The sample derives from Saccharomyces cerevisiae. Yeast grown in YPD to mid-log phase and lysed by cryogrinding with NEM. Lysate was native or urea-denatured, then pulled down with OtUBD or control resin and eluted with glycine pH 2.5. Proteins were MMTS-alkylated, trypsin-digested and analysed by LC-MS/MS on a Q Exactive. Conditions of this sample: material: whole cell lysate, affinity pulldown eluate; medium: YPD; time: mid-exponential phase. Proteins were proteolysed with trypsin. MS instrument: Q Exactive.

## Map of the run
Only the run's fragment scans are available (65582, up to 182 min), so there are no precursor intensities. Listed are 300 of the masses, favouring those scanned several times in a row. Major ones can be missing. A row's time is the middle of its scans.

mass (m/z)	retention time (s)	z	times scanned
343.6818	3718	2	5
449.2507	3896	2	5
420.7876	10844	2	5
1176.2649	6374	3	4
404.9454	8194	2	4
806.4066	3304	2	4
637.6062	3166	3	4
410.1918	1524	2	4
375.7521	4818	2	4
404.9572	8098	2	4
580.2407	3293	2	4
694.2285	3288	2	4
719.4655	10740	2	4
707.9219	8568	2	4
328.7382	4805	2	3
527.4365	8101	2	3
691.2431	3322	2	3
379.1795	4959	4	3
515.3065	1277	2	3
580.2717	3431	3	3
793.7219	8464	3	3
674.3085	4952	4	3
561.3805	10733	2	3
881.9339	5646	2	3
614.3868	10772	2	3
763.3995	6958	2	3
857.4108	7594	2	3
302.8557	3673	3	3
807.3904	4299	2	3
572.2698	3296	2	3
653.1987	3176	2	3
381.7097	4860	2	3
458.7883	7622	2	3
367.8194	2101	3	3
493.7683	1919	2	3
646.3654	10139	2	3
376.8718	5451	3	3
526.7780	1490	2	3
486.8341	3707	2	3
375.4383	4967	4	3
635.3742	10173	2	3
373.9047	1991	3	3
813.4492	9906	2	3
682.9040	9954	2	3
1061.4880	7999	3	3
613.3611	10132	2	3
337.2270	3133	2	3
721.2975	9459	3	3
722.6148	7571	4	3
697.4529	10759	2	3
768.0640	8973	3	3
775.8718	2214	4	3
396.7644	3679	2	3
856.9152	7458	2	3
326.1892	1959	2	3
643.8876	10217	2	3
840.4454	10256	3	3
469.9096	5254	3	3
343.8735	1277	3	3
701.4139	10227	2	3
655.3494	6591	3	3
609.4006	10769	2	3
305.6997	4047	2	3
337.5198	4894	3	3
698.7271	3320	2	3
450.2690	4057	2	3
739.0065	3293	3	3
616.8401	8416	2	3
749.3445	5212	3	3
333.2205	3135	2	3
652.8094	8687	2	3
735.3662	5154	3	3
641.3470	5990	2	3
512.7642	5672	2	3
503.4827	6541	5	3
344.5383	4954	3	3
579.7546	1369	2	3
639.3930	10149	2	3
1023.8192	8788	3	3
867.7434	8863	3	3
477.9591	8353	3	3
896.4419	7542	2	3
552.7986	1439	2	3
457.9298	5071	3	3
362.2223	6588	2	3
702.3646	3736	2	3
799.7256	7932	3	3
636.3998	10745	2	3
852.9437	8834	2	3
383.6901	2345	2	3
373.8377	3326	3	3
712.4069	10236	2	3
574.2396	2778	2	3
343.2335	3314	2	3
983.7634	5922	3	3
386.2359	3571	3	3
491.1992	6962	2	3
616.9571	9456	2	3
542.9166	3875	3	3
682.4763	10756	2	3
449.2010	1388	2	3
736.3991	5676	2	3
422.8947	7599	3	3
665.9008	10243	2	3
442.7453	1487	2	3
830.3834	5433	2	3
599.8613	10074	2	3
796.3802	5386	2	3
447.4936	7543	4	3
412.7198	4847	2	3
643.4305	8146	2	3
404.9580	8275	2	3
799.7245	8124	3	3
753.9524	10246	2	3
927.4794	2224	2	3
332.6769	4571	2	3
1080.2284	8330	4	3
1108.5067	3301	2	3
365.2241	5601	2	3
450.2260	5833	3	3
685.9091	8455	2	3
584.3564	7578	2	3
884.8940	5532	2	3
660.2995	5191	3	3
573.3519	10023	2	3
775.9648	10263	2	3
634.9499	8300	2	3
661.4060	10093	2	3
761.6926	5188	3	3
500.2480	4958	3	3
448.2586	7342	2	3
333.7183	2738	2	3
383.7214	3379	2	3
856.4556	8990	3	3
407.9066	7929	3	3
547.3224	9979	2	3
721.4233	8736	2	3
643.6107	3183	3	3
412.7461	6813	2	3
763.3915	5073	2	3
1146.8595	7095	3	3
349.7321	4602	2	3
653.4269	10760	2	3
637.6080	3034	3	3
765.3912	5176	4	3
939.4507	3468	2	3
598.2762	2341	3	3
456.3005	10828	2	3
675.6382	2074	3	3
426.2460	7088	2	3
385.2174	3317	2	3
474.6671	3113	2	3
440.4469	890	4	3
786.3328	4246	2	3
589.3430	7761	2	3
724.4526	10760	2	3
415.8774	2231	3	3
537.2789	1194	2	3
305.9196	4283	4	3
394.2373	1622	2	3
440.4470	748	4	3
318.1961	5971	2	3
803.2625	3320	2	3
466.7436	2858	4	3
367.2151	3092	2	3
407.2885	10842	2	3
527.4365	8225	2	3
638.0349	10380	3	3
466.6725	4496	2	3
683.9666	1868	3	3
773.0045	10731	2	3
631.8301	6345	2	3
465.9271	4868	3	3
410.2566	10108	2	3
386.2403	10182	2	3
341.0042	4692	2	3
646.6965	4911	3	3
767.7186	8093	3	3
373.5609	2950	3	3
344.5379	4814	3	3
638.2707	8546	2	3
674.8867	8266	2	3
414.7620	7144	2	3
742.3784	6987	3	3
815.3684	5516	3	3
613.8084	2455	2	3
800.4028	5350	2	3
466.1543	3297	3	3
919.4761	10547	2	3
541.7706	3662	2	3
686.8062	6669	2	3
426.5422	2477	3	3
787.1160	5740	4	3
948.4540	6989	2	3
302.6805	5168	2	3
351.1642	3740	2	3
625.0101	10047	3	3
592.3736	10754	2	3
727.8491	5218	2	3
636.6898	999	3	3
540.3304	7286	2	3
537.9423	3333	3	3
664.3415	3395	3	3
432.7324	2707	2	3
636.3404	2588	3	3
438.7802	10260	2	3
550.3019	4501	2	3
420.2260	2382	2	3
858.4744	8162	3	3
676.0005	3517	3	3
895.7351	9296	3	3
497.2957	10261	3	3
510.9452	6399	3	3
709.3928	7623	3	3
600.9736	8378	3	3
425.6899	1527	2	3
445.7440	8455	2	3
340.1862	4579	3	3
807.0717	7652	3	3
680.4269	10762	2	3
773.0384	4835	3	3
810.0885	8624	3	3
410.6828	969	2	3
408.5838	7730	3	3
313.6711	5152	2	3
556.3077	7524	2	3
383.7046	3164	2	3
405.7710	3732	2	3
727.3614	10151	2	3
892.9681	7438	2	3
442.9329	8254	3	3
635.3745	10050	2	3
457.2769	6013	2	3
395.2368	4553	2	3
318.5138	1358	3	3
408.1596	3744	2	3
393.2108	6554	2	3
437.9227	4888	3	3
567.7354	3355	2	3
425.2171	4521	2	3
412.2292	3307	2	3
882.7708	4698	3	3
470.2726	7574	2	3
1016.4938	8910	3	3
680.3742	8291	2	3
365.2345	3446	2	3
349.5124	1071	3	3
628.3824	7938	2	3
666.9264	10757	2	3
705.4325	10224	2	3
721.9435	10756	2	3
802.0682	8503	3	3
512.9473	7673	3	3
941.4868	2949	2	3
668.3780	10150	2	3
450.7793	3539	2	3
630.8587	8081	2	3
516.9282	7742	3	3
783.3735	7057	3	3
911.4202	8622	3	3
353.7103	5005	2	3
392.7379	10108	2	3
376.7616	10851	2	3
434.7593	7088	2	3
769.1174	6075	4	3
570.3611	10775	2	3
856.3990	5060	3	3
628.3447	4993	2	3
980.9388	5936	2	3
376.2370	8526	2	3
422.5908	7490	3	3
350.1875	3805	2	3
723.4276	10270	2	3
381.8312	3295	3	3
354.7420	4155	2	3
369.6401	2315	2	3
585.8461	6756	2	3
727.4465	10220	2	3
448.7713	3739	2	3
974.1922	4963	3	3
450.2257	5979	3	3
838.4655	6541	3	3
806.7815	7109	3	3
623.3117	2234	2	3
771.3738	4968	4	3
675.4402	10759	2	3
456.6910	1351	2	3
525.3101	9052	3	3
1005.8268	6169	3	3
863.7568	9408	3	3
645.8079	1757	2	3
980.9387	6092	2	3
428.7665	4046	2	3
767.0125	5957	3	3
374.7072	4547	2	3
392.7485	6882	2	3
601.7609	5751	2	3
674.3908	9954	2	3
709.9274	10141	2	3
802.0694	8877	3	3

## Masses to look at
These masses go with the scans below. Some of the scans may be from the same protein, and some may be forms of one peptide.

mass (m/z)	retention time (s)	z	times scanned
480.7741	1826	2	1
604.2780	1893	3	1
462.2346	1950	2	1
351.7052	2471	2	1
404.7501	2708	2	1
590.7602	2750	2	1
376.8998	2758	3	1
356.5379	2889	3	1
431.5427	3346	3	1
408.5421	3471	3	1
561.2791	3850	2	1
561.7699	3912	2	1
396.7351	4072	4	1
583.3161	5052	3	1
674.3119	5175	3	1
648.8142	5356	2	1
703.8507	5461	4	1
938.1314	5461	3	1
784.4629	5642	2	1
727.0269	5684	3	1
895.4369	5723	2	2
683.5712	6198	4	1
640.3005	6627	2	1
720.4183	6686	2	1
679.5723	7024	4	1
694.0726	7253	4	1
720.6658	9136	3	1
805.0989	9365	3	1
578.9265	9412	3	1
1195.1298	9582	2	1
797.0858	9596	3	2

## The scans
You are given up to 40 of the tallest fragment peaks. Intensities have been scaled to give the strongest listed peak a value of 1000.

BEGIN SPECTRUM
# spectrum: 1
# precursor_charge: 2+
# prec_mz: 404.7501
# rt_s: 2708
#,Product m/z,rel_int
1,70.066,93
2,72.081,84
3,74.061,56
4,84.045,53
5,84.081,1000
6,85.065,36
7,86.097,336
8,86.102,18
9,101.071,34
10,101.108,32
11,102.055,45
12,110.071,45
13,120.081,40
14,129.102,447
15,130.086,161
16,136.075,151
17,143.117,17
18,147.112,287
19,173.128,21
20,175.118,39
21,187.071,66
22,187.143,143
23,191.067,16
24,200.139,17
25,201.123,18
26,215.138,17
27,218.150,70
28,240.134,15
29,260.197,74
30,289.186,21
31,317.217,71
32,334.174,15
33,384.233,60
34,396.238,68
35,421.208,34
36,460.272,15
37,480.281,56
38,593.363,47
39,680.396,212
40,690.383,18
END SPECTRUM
Identified fragments: 147.112: y1+, 260.197: y2+, 317.217: y3+, 480.281: y4+, 593.363: y5+, 680.396: y6+, 129.102: y1-H2O+, 130.086: y1-NH3+, 101.108: a1+, 396.238: precursor-NH3++, 334.174: internal-LYG, 421.208: internal-SLYG, 84.081: K-NH3 immonium, 86.097: L/I immonium, 136.075: Y immonium
Best match: KSLYGLK (prob. 0.99)
Source protein: Transposon Ty1-ER1 Gag-Pol polyprotein (TY1B-ER1, Q03612) (or a close relative)

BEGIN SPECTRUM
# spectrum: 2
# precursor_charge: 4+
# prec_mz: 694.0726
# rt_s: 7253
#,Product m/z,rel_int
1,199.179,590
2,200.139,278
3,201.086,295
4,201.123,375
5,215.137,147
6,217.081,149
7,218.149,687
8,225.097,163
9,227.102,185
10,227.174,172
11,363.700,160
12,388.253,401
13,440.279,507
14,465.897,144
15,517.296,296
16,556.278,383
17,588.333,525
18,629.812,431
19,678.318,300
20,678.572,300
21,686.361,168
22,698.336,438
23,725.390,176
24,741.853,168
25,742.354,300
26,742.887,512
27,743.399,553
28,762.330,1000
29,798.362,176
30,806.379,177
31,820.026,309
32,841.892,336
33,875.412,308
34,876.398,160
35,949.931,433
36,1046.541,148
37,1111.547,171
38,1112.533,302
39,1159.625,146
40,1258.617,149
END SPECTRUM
Identified fragments: 218.149: y2+, 388.253: y4+, 517.296: y5+, 588.333: y6+, 725.390: y7+, 1111.547: y11+, 556.278: y11++, 1258.617: y12+, 629.812: y12++, 698.336: y13++, 465.897: y13+++, 741.853: y14++, 806.379: y15++, 841.892: y16++, 949.931: y18++, 762.330: b6+, 875.412: b7+, 876.398: b24+++, 200.139: y2-H2O+, 201.123: y2-NH3+, 199.179: internal-LI-CO, 201.086: internal-EA, 217.081: internal-DT, 225.097: internal-SH, 227.174: internal-LI, 742.354: y14++ iso1
Best match: (ac)-M(ox)DTDKLISEAESHFSQGNHAEAVAK (prob. 0.99)
Source protein: [PIN+] prion protein RNQ1 (RNQ1, P25367)

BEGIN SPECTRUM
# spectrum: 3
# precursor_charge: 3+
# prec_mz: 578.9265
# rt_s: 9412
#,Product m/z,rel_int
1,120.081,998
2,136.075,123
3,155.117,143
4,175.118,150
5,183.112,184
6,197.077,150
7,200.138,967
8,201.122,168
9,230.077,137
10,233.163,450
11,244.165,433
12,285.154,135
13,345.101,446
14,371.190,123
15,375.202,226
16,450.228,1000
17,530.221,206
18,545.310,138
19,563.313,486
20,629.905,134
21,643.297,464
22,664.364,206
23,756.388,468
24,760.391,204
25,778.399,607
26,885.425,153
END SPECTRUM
Identified fragments: 244.165: y2+, 530.221: y4+, 643.297: y5+, 756.388: y6+, 885.425: y7+, 200.138: a2+, 230.077: internal-ND, 345.101: internal-NDD, 120.081: F immonium
Best match: NINDDMFELLC(mmts)HPK (prob. 0.90)
Source protein: Pre-rRNA-processing protein RIX1 (RIX1, P38883)
Looks chimeric with: IFNVAVEALNTISSTR (3+, m/z 578.98): 175.118: y1+, 375.202: b3+, 450.228: y4+, 545.310: b5+, 563.313: y5+, 664.364: y6+, 778.399: y7+

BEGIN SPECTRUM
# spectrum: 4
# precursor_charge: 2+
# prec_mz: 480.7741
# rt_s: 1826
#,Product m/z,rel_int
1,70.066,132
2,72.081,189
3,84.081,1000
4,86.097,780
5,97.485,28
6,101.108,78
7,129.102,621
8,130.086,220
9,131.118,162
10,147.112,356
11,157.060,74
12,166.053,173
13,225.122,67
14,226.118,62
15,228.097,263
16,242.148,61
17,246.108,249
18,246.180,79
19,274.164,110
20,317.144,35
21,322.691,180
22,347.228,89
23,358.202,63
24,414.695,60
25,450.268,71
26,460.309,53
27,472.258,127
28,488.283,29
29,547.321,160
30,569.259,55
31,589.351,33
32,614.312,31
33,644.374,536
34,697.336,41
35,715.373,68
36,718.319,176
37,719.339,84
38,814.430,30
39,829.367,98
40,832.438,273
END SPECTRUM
Identified fragments: 147.112: y1+, 246.180: y2+, 347.228: y3+, 460.309: y4+, 589.351: y5+, 832.438: y7+, 614.312: b5+, 814.430: b7+, 129.102: y1-H2O+, 130.086: y1-NH3+, 226.118: b2-NH3+, 101.108: a1+, 472.258: precursor-NH3++, 72.081: V immonium, 84.081: K-NH3 immonium, 86.097: L/I immonium
Best match: KNEELTVK (prob. 0.90)
Source protein: Tropomyosin-1 (TPM1, P17536)

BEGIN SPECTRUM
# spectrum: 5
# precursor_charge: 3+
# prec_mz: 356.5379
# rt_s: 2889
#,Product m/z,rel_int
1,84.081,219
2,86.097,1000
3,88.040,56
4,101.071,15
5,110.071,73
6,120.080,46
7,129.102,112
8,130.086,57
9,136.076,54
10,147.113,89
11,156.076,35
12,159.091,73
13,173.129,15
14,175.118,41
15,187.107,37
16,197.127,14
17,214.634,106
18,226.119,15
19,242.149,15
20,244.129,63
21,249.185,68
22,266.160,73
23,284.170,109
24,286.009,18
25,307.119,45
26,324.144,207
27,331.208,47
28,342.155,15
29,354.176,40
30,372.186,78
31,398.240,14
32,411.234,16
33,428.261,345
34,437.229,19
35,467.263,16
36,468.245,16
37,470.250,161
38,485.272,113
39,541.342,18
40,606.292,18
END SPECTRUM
Identified fragments: 147.113: y1+, 284.170: y2+, 470.250: y3+, 244.129: b2+, 372.186: b3+, 485.272: b4+, 129.102: y1-H2O+, 130.086: y1-NH3+, 266.160: y2-H2O+, 226.119: b2-H2O+, 354.176: b3-H2O+, 467.263: b4-H2O+, 468.245: b4-NH3+, 88.040: a1+, 242.149: internal-QL, 324.144: internal-WH, 437.229: internal-IWH, 84.081: K-NH3 immonium, 86.097: L/I immonium, 101.071: Q immonium, 110.071: H immonium, 159.091: W immonium
Best match: DKQLIWHK (prob. 0.99)
Source protein: Transposon Ty1-ER1 Gag-Pol polyprotein (TY1B-ER1, Q03612) (or a close relative)

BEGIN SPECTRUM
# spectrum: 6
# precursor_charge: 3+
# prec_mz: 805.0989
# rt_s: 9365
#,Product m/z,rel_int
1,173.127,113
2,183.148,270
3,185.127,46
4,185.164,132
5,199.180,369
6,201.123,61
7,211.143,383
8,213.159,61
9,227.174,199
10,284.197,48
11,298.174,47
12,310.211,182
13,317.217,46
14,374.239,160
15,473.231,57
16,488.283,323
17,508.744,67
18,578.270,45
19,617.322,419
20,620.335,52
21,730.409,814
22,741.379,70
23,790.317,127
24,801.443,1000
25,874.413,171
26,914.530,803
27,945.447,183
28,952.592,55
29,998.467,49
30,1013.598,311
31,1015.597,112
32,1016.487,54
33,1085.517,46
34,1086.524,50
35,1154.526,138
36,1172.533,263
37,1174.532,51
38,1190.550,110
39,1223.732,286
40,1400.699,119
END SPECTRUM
Identified fragments: 317.217: y3+, 374.239: y4+, 488.283: y5+, 617.322: y6+, 730.409: y7+, 801.443: y8+, 914.530: y9+, 1013.598: y10+, 1223.732: y12+, 227.174: b2+, 874.413: b9+, 945.447: b10+, 1016.487: b11+, 1190.550: b13+, 1400.699: b15+, 741.379: b8-H2O+, 998.467: b11-H2O+, 1085.517: b12-H2O+, 1172.533: b13-H2O+, 199.180: a2+, 183.148: internal-PL-CO, 185.127: internal-IA, 185.164: internal-LV-CO, 211.143: internal-PL, 213.159: internal-LV, 284.197: internal-VIA, 298.174: internal-SPL, 310.211: internal-PLV, 1086.524: b12-H2O+ iso1
Best match: LLN(deam)GSSSVDAASSPLVIAIENGGIK (prob. 0.90)
Source protein: Histidine permease (HIP1, P06775)

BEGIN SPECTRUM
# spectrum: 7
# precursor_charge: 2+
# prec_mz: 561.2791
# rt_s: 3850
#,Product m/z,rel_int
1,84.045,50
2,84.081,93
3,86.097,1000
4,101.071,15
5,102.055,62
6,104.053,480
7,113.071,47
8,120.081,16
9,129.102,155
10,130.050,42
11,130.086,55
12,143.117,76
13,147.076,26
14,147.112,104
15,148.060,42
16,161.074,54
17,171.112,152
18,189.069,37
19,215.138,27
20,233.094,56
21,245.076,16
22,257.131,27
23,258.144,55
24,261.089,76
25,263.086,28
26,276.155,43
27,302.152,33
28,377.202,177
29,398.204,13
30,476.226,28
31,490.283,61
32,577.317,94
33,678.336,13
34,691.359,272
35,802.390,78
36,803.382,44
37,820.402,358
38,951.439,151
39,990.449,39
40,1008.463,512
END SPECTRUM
Identified fragments: 147.112: y1+, 276.155: y2+, 377.202: y3+, 490.283: y4+, 577.317: y5+, 691.359: y6+, 820.402: y7+, 951.439: y8+, 476.226: y8++, 1008.463: y9+, 171.112: b2+, 302.152: b3+, 129.102: y1-H2O+, 130.086: y1-NH3+, 258.144: y2-H2O+, 802.390: y7-H2O+, 803.382: y7-NH3+, 990.449: y9-H2O+, 143.117: a2+, 161.074: internal-GM-CO, 189.069: internal-GM, 215.138: internal-LT, 233.094: internal-ME-CO, 261.089: internal-ME, 84.045: E-H2O immonium, 84.081: K-NH3 immonium, 86.097: L/I immonium, 102.055: E immonium, 104.053: M immonium
Best match: LGMENSLTEK (prob. 0.99)
Source protein: Transposon Ty1-ER1 Gag-Pol polyprotein (TY1B-ER1, Q03612) (or a close relative)

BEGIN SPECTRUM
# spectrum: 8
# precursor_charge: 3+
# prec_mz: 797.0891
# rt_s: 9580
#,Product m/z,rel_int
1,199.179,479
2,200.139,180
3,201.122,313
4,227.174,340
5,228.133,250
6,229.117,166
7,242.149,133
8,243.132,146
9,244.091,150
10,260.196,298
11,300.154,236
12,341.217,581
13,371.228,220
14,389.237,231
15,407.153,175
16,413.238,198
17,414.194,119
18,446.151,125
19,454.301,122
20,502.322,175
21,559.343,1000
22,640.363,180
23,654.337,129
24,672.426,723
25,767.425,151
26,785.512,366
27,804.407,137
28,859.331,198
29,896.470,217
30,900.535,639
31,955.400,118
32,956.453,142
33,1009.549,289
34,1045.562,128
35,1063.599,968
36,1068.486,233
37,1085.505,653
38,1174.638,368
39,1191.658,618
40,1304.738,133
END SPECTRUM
Identified fragments: 260.196: y2+, 389.237: y3+, 502.322: y4+, 559.343: y5+, 672.426: y6+, 785.512: y7+, 900.535: y8+, 1063.599: y9+, 1191.658: y10+, 1304.738: y11+, 227.174: b2+, 341.217: b3+, 454.301: b4+, 640.363: b6+, 1085.505: b10+, 371.228: y3-H2O+, 1174.638: y10-NH3+, 1068.486: b10-NH3+, 199.179: a2+, 200.139: internal-IN-CO, 201.122: internal-DI-CO, 228.133: internal-IN, 229.117: internal-DI, 242.149: internal-IQ, 243.132: internal-EI, 244.091: internal-NE, 300.154: internal-LGE, 407.153: internal-QYD, 413.238: internal-LGLE, 414.194: internal-NLGE, 446.151: internal-ESDN
Best match: IINLGESDNEIQYDILGLEIK (prob. 0.99)
Source protein: Transposon Ty1-ER1 Gag-Pol polyprotein (TY1B-ER1, Q03612) (or a close relative)

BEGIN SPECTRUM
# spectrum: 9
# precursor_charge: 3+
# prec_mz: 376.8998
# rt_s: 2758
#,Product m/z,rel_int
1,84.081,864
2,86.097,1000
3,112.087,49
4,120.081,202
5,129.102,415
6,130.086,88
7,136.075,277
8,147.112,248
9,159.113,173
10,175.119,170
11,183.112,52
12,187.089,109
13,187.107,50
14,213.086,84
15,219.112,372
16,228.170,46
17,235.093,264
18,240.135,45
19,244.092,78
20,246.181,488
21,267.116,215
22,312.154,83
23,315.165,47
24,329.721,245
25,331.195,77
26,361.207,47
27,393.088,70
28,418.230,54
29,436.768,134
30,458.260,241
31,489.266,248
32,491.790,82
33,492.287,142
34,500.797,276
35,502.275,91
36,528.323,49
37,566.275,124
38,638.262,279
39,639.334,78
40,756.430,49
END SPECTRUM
Identified fragments: 175.119: y1+, 329.721: y5++, 436.768: y7++, 500.797: y8++, 528.323: y4-NH3+, 756.430: y6-NH3+, 491.790: y8-H2O++, 492.287: y8-NH3++, 240.135: b2-NH3+, 120.081: b2-H2O++, 84.081: K-NH3 immonium, 86.097: L/I immonium, 112.087: R-NH3 immonium
Best match: KQVDLTLRR (prob. 0.99)
Source protein: Histidine permease (HIP1, P06775)
Looks chimeric with: LC(mmts)AGDVK (2+, m/z 376.18): 147.112: y1+, 246.181: y2+, 361.207: y3+, 418.230: y4+, 489.266: y5+, 638.262: y6+

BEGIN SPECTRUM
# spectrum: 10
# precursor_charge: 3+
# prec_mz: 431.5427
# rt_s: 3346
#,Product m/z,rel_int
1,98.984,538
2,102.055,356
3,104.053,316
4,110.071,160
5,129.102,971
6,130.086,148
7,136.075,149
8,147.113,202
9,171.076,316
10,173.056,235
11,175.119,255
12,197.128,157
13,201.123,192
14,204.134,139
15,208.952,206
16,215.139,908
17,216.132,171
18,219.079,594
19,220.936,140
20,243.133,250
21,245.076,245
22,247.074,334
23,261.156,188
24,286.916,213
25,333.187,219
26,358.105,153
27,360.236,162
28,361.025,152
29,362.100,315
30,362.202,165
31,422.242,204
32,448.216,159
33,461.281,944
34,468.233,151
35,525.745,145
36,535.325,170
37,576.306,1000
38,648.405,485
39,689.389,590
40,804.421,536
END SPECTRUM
Identified fragments: 147.113: y1+, 360.236: y3+, 461.281: y4+, 576.306: y5+, 689.389: y6+, 804.421: y7+, 468.233: y8++, 525.745: y9++, 243.133: b2+, 129.102: y1-H2O+, 130.086: y1-NH3+, 215.139: a2+, 219.079: internal-DM-CO, 245.076: internal-ED, 247.074: internal-DM, 362.100: internal-DMD, 102.055: E immonium, 104.053: M immonium
Best match: LEDMDLDTGRK (prob. 0.99)
Source protein: Histidine permease (HIP1, P06775)

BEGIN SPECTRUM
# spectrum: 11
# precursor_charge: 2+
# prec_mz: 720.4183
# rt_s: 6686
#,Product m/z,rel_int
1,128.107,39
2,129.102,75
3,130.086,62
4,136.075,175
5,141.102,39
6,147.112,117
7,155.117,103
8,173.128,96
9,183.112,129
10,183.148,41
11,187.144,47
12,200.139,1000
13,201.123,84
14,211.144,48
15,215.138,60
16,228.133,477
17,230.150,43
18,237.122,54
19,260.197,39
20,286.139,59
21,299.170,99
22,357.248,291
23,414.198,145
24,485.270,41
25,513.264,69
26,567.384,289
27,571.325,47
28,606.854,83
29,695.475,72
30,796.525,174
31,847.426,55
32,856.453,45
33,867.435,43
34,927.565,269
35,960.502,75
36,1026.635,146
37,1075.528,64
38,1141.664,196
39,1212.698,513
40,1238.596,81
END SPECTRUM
Identified fragments: 147.112: y1+, 260.197: y2+, 357.248: y3+, 567.384: y5+, 695.475: y6+, 796.525: y7+, 927.565: y8+, 1026.635: y9+, 1141.664: y10+, 1212.698: y11+, 606.854: y11++, 228.133: b2+, 299.170: b3+, 414.198: b4+, 513.264: b5+, 129.102: y1-H2O+, 130.086: y1-NH3+, 200.139: a2+, 485.270: a5+, 183.148: internal-PL-CO, 211.144: internal-PL, 230.150: internal-TK, 286.139: internal-ADV
Best match: NIADVMTKPLPIK (prob. 0.99)
Source protein: Transposon Ty1-ER1 Gag-Pol polyprotein (TY1B-ER1, Q03612) (or a close relative)

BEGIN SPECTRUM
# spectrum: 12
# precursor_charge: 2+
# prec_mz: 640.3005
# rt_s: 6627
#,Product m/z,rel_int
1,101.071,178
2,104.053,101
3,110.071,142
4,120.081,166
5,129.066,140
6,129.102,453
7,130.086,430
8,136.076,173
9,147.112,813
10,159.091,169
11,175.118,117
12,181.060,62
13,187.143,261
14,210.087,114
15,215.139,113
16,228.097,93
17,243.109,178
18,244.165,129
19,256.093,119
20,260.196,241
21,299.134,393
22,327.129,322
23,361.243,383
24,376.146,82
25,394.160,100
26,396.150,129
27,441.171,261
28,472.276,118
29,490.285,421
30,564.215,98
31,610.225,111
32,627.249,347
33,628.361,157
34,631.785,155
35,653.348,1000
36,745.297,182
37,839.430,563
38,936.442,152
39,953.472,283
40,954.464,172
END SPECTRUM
Identified fragments: 147.112: y1+, 260.196: y2+, 361.243: y3+, 490.285: y4+, 653.348: y5+, 839.430: y6+, 953.472: y7+, 256.093: b3+, 327.129: b4+, 441.171: b5+, 627.249: b6+, 129.102: y1-H2O+, 130.086: y1-NH3+, 472.276: y4-H2O+, 936.442: y7-NH3+, 181.060: b2-H2O+, 610.225: b6-NH3+, 228.097: a3+, 299.134: a4+, 631.785: precursor-NH3++, 129.066: internal-GA, 187.143: internal-TI-CO, 215.139: internal-TI, 243.109: internal-GAN, 376.146: internal-YET-H2O, 394.160: internal-YET, 101.071: Q immonium, 136.076: Y immonium, 159.091: W immonium
Best match: (pyro)-QSGANWYETIK (prob. 0.99)
Source protein: Transposon Ty1-ER1 Gag-Pol polyprotein (TY1B-ER1, Q03612) (or a close relative)

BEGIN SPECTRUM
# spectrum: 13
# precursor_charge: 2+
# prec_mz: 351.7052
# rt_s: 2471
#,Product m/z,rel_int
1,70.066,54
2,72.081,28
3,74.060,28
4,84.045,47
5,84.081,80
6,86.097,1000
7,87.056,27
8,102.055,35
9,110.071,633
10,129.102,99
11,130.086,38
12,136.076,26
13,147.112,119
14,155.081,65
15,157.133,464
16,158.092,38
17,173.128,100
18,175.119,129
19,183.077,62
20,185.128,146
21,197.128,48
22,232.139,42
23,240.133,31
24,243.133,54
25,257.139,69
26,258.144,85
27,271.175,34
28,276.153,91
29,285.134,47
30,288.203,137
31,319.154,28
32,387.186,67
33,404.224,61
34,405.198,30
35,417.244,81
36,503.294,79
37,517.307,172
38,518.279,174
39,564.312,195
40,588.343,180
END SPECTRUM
Identified fragments: none made
Best match: unknown

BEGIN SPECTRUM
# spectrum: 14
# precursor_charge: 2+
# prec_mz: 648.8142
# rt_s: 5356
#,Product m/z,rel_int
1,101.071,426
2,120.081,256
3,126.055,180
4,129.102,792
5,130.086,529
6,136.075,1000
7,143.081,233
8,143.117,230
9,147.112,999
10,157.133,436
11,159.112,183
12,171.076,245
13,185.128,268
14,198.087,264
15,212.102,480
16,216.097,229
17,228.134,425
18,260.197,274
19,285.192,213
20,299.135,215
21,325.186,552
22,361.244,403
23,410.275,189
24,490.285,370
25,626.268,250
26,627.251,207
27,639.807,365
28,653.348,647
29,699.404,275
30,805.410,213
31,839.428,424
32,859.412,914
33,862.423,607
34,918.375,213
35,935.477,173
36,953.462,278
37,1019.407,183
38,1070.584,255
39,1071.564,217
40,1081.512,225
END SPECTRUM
Relative to scan 12, the neutral mass is about 17.03 Da heavier. The peaks in common include scan 12's y1+, y2+, y3+, y4+, y5+, y6+ and y7+.
Identified fragments: 147.112: y1+, 260.197: y2+, 361.244: y3+, 490.285: y4+, 653.348: y5+, 839.428: y6+, 953.462: y7+, 216.097: b2+, 129.102: y1-H2O+, 130.086: y1-NH3+, 198.087: b2-H2O+, 626.268: b6-H2O+, 627.251: b6-NH3+, 918.375: b8-H2O+, 1019.407: b9-H2O+, 101.071: a1+, 639.807: precursor-H2O++, 136.075: Y immonium
Best match: QSGANWYETIK (prob. 0.99)
Source protein: Transposon Ty1-ER1 Gag-Pol polyprotein (TY1B-ER1, Q03612) (or a close relative)

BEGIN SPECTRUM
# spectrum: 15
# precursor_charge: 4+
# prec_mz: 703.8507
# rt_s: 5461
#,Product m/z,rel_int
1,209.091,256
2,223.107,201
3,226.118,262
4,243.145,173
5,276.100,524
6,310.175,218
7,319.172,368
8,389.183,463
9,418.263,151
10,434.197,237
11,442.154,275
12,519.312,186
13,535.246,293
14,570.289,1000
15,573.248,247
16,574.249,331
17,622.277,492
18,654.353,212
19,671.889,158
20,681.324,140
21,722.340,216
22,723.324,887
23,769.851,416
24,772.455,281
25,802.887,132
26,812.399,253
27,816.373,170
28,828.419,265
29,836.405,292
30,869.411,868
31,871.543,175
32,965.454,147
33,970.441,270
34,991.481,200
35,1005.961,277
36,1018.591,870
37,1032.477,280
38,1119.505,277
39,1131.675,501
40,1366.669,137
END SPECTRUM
Identified fragments: 310.175: y2+, 812.399: y6+, 869.411: y7+, 1032.477: y8+, 1119.505: y9+, 243.145: b2+, 570.289: b5+, 654.353: b12++, 681.324: y5-NH3+, 226.118: b2-NH3+, 389.183: internal-QPY
Best match: NKPTEPDNKLVAISDASYGNQPYYK (prob. 0.90)
Source protein: Transposon Ty1-ER1 Gag-Pol polyprotein (TY1B-ER1, Q03612) (or a close relative)

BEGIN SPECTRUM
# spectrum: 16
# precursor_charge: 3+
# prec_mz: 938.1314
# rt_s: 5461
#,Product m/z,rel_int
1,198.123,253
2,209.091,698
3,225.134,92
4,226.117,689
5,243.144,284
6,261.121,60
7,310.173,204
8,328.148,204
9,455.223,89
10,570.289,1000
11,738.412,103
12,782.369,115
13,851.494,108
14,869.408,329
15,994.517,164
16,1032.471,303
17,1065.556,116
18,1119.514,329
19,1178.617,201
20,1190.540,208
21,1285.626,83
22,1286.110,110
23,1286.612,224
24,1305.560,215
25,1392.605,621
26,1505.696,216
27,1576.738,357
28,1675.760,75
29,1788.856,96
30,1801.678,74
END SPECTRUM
Same neutral mass as scan 15, at another charge and at about the same time. Recurring here: scan 15's b2+, b5+, y2+, y7+, y8+ and y9+.
Identified fragments: 310.173: y2+, 869.408: y7+, 1032.471: y8+, 1119.514: y9+, 1190.540: y10+, 1305.560: y11+, 1392.605: y12+, 1505.696: y13+, 1576.738: y14+, 1788.856: y16+, 1285.626: y23++, 243.144: b2+, 570.289: b5+, 782.369: b7+, 225.134: b2-H2O+, 226.117: b2-NH3+, 261.121: internal-PY, 328.148: internal-PTE, 455.223: internal-PDNK
Best match: NKPTEPDNKLVAISDASYGNQPYYK (prob. 0.99)
Source protein: Transposon Ty1-ER1 Gag-Pol polyprotein (TY1B-ER1, Q03612) (or a close relative)

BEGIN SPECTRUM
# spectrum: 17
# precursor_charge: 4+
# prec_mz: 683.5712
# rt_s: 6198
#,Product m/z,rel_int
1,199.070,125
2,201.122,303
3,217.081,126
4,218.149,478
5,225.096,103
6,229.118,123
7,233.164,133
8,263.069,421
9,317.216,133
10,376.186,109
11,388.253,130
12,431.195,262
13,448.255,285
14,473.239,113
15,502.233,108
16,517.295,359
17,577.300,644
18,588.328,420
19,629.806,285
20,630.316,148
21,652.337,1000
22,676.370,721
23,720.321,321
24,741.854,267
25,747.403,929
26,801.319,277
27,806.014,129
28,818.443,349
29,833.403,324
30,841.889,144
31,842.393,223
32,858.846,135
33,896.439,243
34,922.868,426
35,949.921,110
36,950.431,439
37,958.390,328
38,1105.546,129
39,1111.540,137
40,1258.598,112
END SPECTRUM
Relative to scan 2, this peptide measures about 42.01 Da lighter. Shared peaks include that scan's y5+, y6+, y11+, y12+, y12++, y14++, y16++ and y18++. Shifted by that mass: that scan's b6+ to 720.321, b7+ to 833.403.
Identified fragments: 218.149: y2+, 317.216: y3+, 388.253: y4+, 517.295: y5+, 588.328: y6+, 896.439: y9+, 1111.540: y11+, 1258.598: y12+, 629.806: y12++, 741.854: y14++, 841.889: y16++, 949.921: y18++, 263.069: b2+, 720.321: b6+, 833.403: b7+, 201.122: y2-NH3+, 199.070: b2-CH4SO+, 842.393: y16++ iso1
Best match: M(ox)DTDKLISEAESHFSQGNHAEAVAK (prob. 0.99)
Source protein: [PIN+] prion protein RNQ1 (RNQ1, P25367)

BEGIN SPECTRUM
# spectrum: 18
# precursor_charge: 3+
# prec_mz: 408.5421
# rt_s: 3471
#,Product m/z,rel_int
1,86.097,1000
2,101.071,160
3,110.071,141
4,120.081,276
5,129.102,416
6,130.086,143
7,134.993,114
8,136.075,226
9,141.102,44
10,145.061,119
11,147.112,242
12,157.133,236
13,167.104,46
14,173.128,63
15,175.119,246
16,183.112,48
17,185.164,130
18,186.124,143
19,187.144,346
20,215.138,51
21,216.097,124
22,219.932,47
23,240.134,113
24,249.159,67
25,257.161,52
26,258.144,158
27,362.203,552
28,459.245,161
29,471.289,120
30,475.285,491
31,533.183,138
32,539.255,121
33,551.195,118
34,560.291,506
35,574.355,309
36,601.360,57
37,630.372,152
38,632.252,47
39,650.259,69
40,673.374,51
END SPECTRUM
Identified fragments: 147.112: y1+, 362.203: y3+, 475.285: y4+, 574.355: y5+, 186.124: b2+, 551.195: b5+, 650.259: b6+, 539.255: b10++, 129.102: y1-H2O+, 130.086: y1-NH3+, 257.161: y2-H2O+, 258.144: y2-NH3+, 533.183: b5-H2O+, 632.252: b6-H2O+, 216.097: internal-SQ, 86.097: L/I immonium, 101.071: Q immonium
Best match: GKDC(mmts)TVVISQK (prob. 0.99)
Source protein: Proteasome subunit alpha type-1 (SCL1, P21243)

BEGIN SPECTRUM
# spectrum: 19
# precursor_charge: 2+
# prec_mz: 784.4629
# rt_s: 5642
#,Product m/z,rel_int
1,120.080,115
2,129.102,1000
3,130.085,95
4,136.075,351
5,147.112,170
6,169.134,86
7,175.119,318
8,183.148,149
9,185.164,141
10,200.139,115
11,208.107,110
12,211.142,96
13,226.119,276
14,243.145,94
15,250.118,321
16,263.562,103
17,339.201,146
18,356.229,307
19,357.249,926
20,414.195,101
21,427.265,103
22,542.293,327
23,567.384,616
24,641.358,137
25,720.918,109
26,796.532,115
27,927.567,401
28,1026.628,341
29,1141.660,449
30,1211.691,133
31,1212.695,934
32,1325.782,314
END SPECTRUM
Against scan 11, the neutral mass is about 128.09 Da heavier. Shared peaks include scan 11's y1+, y3+, y5+, y7+, y8+, y9+, y10+ and y11+. Shifted by that mass: scan 11's b2+ to 356.229 (b3+ here), b3+ to 427.265 (b4+ here), b4+ to 542.293 (b5+ here), b5+ to 641.358 (b6+ here).
Identified fragments: 147.112: y1+, 357.249: y3+, 567.384: y5+, 796.532: y7+, 927.567: y8+, 1026.628: y9+, 1141.660: y10+, 1212.695: y11+, 1325.782: y12+, 243.145: b2+, 356.229: b3+, 427.265: b4+, 542.293: b5+, 641.358: b6+, 1211.691: b11+, 129.102: y1-H2O+, 130.085: y1-NH3+, 226.119: b2-NH3+, 339.201: b3-NH3+, 183.148: internal-PL-CO, 211.142: internal-PL, 414.195: internal-NIAD
Best match: KNIADVMTKPLPIK (prob. 0.99)
Source protein: Transposon Ty1-ER1 Gag-Pol polyprotein (TY1B-ER1, Q03612) (or a close relative)

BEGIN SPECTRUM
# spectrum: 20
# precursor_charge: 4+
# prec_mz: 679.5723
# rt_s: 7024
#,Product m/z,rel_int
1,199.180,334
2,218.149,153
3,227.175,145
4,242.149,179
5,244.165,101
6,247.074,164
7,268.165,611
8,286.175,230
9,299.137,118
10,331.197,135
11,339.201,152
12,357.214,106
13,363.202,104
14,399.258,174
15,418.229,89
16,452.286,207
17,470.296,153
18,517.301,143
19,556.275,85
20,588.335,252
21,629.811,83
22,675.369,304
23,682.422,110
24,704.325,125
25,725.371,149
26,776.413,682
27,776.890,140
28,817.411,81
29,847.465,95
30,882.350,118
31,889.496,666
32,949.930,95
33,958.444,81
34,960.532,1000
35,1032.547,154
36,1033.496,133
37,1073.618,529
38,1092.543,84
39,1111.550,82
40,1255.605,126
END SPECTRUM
Against scan 17, the neutral mass is about 16.00 Da lighter. Shared peaks include that scan's y2+, y5+, y6+, y11+, y12++ and y18++. Shifted by that mass: that scan's b2+ to 247.074, b6+ to 704.325, b7+ to 817.411.
Identified fragments: 218.149: y2+, 517.301: y5+, 588.335: y6+, 363.202: y7++, 1111.550: y11+, 556.275: y11++, 629.811: y12++, 949.930: y18++, 247.074: b2+, 704.325: b6+, 817.411: b7+, 1033.496: b9+
Best match: MDTDKLISEAESHFSQGNHAEAVAK (prob. 0.90)
Source protein: [PIN+] prion protein RNQ1 (RNQ1, P25367)

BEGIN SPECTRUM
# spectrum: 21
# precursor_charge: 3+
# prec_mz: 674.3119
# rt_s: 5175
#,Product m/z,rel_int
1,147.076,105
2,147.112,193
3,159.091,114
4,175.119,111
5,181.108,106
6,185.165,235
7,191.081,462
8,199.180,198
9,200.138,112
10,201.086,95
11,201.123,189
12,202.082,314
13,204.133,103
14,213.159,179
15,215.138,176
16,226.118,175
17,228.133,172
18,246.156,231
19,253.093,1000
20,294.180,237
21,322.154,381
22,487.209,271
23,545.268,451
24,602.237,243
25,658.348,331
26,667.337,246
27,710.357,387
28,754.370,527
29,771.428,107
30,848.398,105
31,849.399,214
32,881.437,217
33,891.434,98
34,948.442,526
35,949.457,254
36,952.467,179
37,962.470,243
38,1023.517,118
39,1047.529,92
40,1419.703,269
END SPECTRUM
Identified fragments: 147.112: y1+, 294.180: y2+, 667.337: y6+, 754.370: y7+, 891.434: y8+, 948.442: y9+, 1047.529: y10+, 1419.703: y14+, 710.357: y14++, 487.209: b3+, 602.237: b4+, 322.154: a2+, 226.118: internal-PGA, 159.091: W immonium
Best match: YWHDPGAFVGHSSGTQFK (prob. 0.99)
Source protein: Histidine permease (HIP1, P06775)

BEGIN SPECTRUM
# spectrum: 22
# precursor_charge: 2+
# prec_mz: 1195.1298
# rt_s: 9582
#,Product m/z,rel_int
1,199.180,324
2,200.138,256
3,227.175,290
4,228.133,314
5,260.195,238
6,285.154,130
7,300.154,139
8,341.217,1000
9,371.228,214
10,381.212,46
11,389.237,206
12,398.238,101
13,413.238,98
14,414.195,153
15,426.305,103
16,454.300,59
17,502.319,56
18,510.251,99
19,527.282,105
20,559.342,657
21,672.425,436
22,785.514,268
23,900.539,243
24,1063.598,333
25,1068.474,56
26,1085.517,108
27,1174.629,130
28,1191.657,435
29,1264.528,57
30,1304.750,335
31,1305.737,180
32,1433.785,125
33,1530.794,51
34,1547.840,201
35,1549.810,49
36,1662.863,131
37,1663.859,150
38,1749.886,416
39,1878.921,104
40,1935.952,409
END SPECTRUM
Same neutral mass as scan 8, at another charge and at about the same time. The peaks in common include scan 8's y4+, y5+, y6+, y7+, y8+, y9+, y10+ and y11+.
Identified fragments: 260.195: y2+, 389.237: y3+, 502.319: y4+, 559.342: y5+, 672.425: y6+, 785.514: y7+, 900.539: y8+, 1063.598: y9+, 1191.657: y10+, 1304.750: y11+, 1433.785: y12+, 1547.840: y13+, 1662.863: y14+, 1749.886: y15+, 1878.921: y16+, 1935.952: y17+, 227.175: b2+, 341.217: b3+, 454.300: b4+, 1085.517: b10+, 371.228: y3-H2O+, 1174.629: y10-NH3+, 1530.794: y13-NH3+, 1068.474: b10-NH3+, 199.180: a2+, 426.305: a4+, 200.138: internal-IN-CO, 228.133: internal-IN, 285.154: internal-NLG, 300.154: internal-LGE, 398.238: internal-INLG, 413.238: internal-LGLE, 414.195: internal-NLGE, 1663.859: y14+ iso1
Best match: IINLGESDNEIQYDILGLEIK (prob. 0.99)
Source protein: Transposon Ty1-ER1 Gag-Pol polyprotein (TY1B-ER1, Q03612) (or a close relative)

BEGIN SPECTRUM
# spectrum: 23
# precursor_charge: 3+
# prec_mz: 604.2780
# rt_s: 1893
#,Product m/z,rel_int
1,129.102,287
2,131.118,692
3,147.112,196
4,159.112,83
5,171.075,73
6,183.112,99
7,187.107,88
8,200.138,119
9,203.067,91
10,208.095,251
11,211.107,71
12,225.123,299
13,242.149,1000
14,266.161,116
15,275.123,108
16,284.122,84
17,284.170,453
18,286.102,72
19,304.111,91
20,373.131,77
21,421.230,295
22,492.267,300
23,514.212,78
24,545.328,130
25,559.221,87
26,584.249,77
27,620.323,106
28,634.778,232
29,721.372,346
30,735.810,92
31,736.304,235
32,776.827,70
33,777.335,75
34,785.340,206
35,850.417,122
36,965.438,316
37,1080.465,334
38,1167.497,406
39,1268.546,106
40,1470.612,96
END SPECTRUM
Identified fragments: 147.112: y1+, 284.170: y2+, 421.230: y3+, 492.267: y4+, 620.323: y5+, 721.372: y6+, 850.417: y7+, 965.438: y8+, 1080.465: y9+, 1167.497: y10+, 584.249: y10++, 1268.546: y11+, 634.778: y11++, 1470.612: y13+, 735.810: y13++, 785.340: y14++, 242.149: b2+, 129.102: y1-H2O+, 266.161: y2-H2O+, 776.827: y14-NH3++, 225.123: b2-NH3+, 159.112: internal-VS-CO, 187.107: internal-VS, 203.067: internal-SD, 275.123: internal-HH, 286.102: internal-SDT-H2O, 304.111: internal-SDT, 777.335: y14-NH3++ iso1
Best match: IQVSDTSDDETQAHHK (prob. 0.99)
Source protein: Pre-rRNA-processing protein RIX1 (RIX1, P38883)

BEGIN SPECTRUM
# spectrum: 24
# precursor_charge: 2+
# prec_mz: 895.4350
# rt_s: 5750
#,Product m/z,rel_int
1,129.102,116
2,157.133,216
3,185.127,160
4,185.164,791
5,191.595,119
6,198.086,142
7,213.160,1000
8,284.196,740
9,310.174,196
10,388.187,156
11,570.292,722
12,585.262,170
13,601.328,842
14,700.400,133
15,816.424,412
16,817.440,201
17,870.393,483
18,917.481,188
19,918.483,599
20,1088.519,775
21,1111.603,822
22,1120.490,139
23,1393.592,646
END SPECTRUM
Identified fragments: 310.174: y2+, 570.292: y4+, 870.393: y7+, 1120.490: y9+, 1393.592: y12+, 213.160: b2+, 284.196: b3+, 129.102: y1-H2O+, 185.164: a2+, 157.133: internal-AI-CO, 185.127: internal-AI
Best match: LVAISDASYGN(deam)QPYYK (prob. 0.40); alternatively IVAISDASYGN(deam)QPYYK (prob. 0.30); alternatively LVAISDASYGNQ(deam)PYYK (prob. 0.15)
Source protein: Transposon Ty1-ER1 Gag-Pol polyprotein (TY1B-ER1, Q03612) (or a close relative)

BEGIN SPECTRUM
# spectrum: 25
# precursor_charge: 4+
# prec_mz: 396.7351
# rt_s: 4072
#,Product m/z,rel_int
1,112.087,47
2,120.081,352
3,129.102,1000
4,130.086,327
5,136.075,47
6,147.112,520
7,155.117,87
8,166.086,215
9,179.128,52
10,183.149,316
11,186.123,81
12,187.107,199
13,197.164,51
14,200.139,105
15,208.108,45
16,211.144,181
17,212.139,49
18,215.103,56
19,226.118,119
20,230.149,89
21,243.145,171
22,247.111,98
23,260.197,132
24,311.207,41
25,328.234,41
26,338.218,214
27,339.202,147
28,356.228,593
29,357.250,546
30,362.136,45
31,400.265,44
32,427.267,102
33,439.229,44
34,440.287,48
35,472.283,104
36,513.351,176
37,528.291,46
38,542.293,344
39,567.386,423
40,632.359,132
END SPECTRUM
Relative to scan 19, the neutral mass is about 16.00 Da heavier. Recurring here: that scan's b2+, b3+, b4+, b5+, y1+, y3+ and y5+.
Identified fragments: 147.112: y1+, 260.197: y2+, 357.250: y3+, 179.128: y3++, 567.386: y5+, 472.283: y8++, 243.145: b2+, 356.228: b3+, 427.267: b4+, 542.293: b5+, 129.102: y1-H2O+, 130.086: y1-NH3+, 440.287: y8-CH4SO++, 226.118: b2-NH3+, 338.218: b3-H2O+, 339.202: b3-NH3+, 328.234: a3+, 183.149: internal-PL-CO, 187.107: internal-DV-CO, 211.144: internal-PL, 212.139: internal-TK-H2O, 215.103: internal-DV, 230.149: internal-TK, 247.111: internal-VM(ox), 362.136: internal-DVM(ox)
Best match: KNIADVM(ox)TKPLPIK (prob. 0.99)
Source protein: Transposon Ty1-ER1 Gag-Pol polyprotein (TY1B-ER1, Q03612) (or a close relative)

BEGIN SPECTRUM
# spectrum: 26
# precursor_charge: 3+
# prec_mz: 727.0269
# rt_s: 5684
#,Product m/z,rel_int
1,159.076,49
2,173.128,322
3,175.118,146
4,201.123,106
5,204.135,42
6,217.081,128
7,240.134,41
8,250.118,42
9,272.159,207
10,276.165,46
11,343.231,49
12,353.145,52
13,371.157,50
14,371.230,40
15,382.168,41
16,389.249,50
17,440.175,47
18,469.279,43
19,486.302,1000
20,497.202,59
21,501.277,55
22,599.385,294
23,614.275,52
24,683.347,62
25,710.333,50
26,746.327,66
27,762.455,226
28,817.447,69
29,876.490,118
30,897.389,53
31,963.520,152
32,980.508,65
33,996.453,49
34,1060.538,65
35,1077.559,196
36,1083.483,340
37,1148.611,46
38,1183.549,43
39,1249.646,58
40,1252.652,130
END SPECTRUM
Identified fragments: 175.118: y1+, 276.165: y2+, 389.249: y3+, 486.302: y4+, 599.385: y5+, 762.455: y6+, 876.490: y7+, 963.520: y8+, 1077.559: y9+, 1249.646: y11+, 746.327: b8+, 469.279: y4-NH3+, 1060.538: y9-NH3+, 371.157: b4-H2O+, 614.275: b7-H2O+, 159.076: a2+
Best match: EGTTSGVNPSTANSNYLPLTR (prob. 0.99)
Source protein: GPI ethanolamine phosphate transferase 3 (GPI13, Q07830)

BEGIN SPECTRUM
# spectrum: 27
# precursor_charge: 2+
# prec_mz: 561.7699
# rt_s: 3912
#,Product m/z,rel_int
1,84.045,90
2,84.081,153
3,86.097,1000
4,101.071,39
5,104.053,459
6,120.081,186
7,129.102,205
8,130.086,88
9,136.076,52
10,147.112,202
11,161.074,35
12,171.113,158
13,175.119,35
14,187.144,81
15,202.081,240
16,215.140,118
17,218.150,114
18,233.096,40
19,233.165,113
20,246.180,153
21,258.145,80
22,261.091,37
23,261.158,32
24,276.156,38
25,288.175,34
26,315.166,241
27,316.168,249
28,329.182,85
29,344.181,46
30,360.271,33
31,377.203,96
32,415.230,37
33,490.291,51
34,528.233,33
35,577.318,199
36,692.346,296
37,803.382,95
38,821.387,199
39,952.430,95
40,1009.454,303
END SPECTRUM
Relative to scan 7, the neutral mass is about 0.98 Da heavier. Recurring here: that scan's b2+, y1+, y2+, y3+, y4+ and y5+. Moved by the same mass: that scan's y6+ to 692.346, y7+ to 821.387, y8+ to 952.430, y9+ to 1009.454.
Identified fragments: 147.112: y1+, 276.156: y2+, 377.203: y3+, 490.291: y4+, 577.318: y5+, 692.346: y6+, 821.387: y7+, 952.430: y8+, 1009.454: y9+, 171.113: b2+, 129.102: y1-H2O+, 130.086: y1-NH3+, 258.145: y2-H2O+, 803.382: y7-H2O+, 187.144: internal-LT-CO, 215.140: internal-LT, 233.096: internal-ME-CO, 261.091: internal-ME, 344.181: internal-LTE, 84.045: E-H2O immonium, 84.081: K-NH3 immonium, 86.097: L/I immonium, 104.053: M immonium
Best match: LGMEN(deam)SLTEK (prob. 0.99)
Source protein: Transposon Ty1-ER1 Gag-Pol polyprotein (TY1B-ER1, Q03612) (or a close relative)

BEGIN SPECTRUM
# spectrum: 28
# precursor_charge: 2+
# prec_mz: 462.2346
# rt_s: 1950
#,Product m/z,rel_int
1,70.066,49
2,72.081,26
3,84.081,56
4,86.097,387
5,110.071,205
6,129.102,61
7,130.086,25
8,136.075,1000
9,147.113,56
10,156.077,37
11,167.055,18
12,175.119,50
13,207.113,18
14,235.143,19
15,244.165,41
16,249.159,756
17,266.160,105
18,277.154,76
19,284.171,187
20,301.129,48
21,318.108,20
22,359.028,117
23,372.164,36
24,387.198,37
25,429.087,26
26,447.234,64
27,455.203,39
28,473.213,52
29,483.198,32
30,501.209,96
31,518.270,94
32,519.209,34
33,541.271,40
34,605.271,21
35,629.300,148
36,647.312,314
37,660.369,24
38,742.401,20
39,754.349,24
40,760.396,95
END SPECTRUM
Identified fragments: 147.113: y1+, 284.171: y2+, 447.234: y3+, 518.270: y4+, 647.312: y5+, 760.396: y6+, 277.154: b2+, 129.102: y1-H2O+, 130.086: y1-NH3+, 266.160: y2-H2O+, 629.300: y5-H2O+, 249.159: a2+, 301.129: internal-YH, 372.164: internal-AYH, 501.209: internal-EAYH, 84.081: K-NH3 immonium, 86.097: L/I immonium, 110.071: H immonium, 136.075: Y immonium
Best match: YIEAYHK (prob. 0.99)
Source protein: Transposon Ty1-ER1 Gag-Pol polyprotein (TY1B-ER1, Q03612) (or a close relative)

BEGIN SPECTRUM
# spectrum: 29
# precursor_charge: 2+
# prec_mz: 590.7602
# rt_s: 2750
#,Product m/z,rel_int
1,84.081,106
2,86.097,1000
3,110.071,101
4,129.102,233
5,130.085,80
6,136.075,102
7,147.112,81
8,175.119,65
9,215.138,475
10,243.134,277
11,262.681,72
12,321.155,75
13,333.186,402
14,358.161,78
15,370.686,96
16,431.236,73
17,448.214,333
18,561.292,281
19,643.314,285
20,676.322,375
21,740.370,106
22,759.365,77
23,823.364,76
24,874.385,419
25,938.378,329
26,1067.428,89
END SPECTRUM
Identified fragments: 175.119: y1+, 333.186: y3+, 448.214: y4+, 561.292: y5+, 676.322: y6+, 823.364: y7+, 938.378: y8+, 1067.428: y9+, 243.134: b2+, 358.161: b3+, 759.365: y7-CH4SO+, 874.385: y8-CH4SO+, 215.138: a2+, 86.097: L/I immonium
Best match: LEDM(ox)DLDTGR (prob. 0.99)
Source protein: Histidine permease (HIP1, P06775)

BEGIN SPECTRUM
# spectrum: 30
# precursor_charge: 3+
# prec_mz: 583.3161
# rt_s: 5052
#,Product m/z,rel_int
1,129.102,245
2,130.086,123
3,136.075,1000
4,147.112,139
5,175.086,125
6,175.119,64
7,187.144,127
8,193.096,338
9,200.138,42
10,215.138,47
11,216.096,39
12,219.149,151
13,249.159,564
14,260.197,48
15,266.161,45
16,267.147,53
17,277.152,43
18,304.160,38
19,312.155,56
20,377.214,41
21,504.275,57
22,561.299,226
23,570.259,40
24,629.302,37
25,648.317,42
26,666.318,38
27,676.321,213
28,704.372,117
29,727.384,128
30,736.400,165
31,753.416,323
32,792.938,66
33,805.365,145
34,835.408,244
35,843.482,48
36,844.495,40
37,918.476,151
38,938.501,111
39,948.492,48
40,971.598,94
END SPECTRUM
Identified fragments: 147.112: y1+, 260.197: y2+, 187.144: y3++, 843.482: y7+, 971.598: y8+, 736.400: y12++, 792.938: y13++, 277.152: b2+, 129.102: y1-H2O+, 130.086: y1-NH3+, 727.384: y12-H2O++, 249.159: a2+, 266.161: internal-HK, 136.075: Y immonium
Best match: YIEAYHKEVNQLLK (prob. 0.99)
Source protein: Transposon Ty1-ER1 Gag-Pol polyprotein (TY1B-ER1, Q03612) (or a close relative)

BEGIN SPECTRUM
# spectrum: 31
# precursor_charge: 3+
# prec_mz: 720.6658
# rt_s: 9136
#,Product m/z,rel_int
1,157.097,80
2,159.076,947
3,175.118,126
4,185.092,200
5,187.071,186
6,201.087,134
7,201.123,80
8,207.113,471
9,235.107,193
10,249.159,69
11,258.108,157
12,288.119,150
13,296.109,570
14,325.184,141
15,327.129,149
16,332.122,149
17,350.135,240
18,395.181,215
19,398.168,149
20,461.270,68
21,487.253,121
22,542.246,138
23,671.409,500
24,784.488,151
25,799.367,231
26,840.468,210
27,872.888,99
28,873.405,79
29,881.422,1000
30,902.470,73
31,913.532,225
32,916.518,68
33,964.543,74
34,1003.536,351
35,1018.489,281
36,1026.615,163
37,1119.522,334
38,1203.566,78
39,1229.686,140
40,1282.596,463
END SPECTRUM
Identified fragments: 296.109: y2+, 395.181: y3+, 542.246: y4+, 881.422: y7+, 1018.489: y8+, 1119.522: y9+, 1282.596: y10+, 799.367: y13++, 159.076: b2+, 288.119: b3+, 327.129: b4-H2O+, 398.168: b5-H2O+, 187.071: internal-EG, 201.087: internal-AE, 207.113: internal-FS-CO, 235.107: internal-FS, 258.108: internal-AEG, 332.122: internal-FSD-H2O, 350.135: internal-FSD, 487.253: internal-PELF
Best match: SAEGAFSDIYTHPELFVC(mmts)K (prob. 0.99)
Source protein: Pre-rRNA-processing protein RIX1 (RIX1, P38883)

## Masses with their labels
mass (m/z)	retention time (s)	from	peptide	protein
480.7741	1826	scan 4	KNEELTVK	TPM1
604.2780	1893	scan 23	IQVSDTSDDETQAHHK	RIX1
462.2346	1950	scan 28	YIEAYHK	TY1B-ER1 (or a close relative)
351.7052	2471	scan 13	unknown	-
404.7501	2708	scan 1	KSLYGLK	TY1B-ER1 (or a close relative)
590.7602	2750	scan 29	LEDM(ox)DLDTGR	HIP1
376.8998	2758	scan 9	KQVDLTLRR	HIP1
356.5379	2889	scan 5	DKQLIWHK	TY1B-ER1 (or a close relative)
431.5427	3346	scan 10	LEDMDLDTGRK	HIP1
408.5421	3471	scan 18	GKDC(mmts)TVVISQK	SCL1
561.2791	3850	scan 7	LGMENSLTEK	TY1B-ER1 (or a close relative)
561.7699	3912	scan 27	LGMEN(deam)SLTEK	TY1B-ER1 (or a close relative)
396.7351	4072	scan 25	KNIADVM(ox)TKPLPIK	TY1B-ER1 (or a close relative)
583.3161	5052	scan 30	YIEAYHKEVNQLLK	TY1B-ER1 (or a close relative)
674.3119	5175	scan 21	YWHDPGAFVGHSSGTQFK	HIP1
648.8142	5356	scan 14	QSGANWYETIK	TY1B-ER1 (or a close relative)
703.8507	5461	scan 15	NKPTEPDNKLVAISDASYGNQPYYK	TY1B-ER1 (or a close relative)
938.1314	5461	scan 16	NKPTEPDNKLVAISDASYGNQPYYK	TY1B-ER1 (or a close relative)
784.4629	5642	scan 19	KNIADVMTKPLPIK	TY1B-ER1 (or a close relative)
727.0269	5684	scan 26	EGTTSGVNPSTANSNYLPLTR	GPI13
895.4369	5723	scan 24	LVAISDASYGN(deam)QPYYK (site uncertain)	TY1B-ER1 (or a close relative)
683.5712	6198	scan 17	M(ox)DTDKLISEAESHFSQGNHAEAVAK	RNQ1
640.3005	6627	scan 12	(pyro)-QSGANWYETIK	TY1B-ER1 (or a close relative)
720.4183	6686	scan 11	NIADVMTKPLPIK	TY1B-ER1 (or a close relative)
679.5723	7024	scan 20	MDTDKLISEAESHFSQGNHAEAVAK	RNQ1
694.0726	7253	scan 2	(ac)-M(ox)DTDKLISEAESHFSQGNHAEAVAK	RNQ1
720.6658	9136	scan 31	SAEGAFSDIYTHPELFVC(mmts)K	RIX1
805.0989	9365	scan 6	LLN(deam)GSSSVDAASSPLVIAIENGGIK	HIP1
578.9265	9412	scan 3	NINDDMFELLC(mmts)HPK	RIX1
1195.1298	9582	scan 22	IINLGESDNEIQYDILGLEIK	TY1B-ER1 (or a close relative)
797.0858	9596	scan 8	IINLGESDNEIQYDILGLEIK	TY1B-ER1 (or a close relative)

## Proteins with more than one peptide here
- Scans 1, 5, 7, 8, 11, 12, 14, 15, 16, 19, 22, 24, 25, 27, 28 and 30: 11 peptides of Transposon Ty1-ER1 Gag-Pol polyprotein (TY1B-ER1, Q03612). These scans cover residues 1250-1263, 1379-1396, 1454-1474, 1483-1492, 1588-1620 and 1731-1744 of its 1755 residues. Each could also come from a close relative.
- Scans 3, 23 and 31: 3 peptides of Pre-rRNA-processing protein RIX1 (RIX1, P38883). These scans cover residues 221-236, 499-517 and 597-610 of its 763 residues.
- Scans 6, 9, 10, 21 and 29: 5 peptides of Histidine permease (HIP1, P06775). These scans cover residues 265-282, 348-372 and 561-579 of its 603 residues.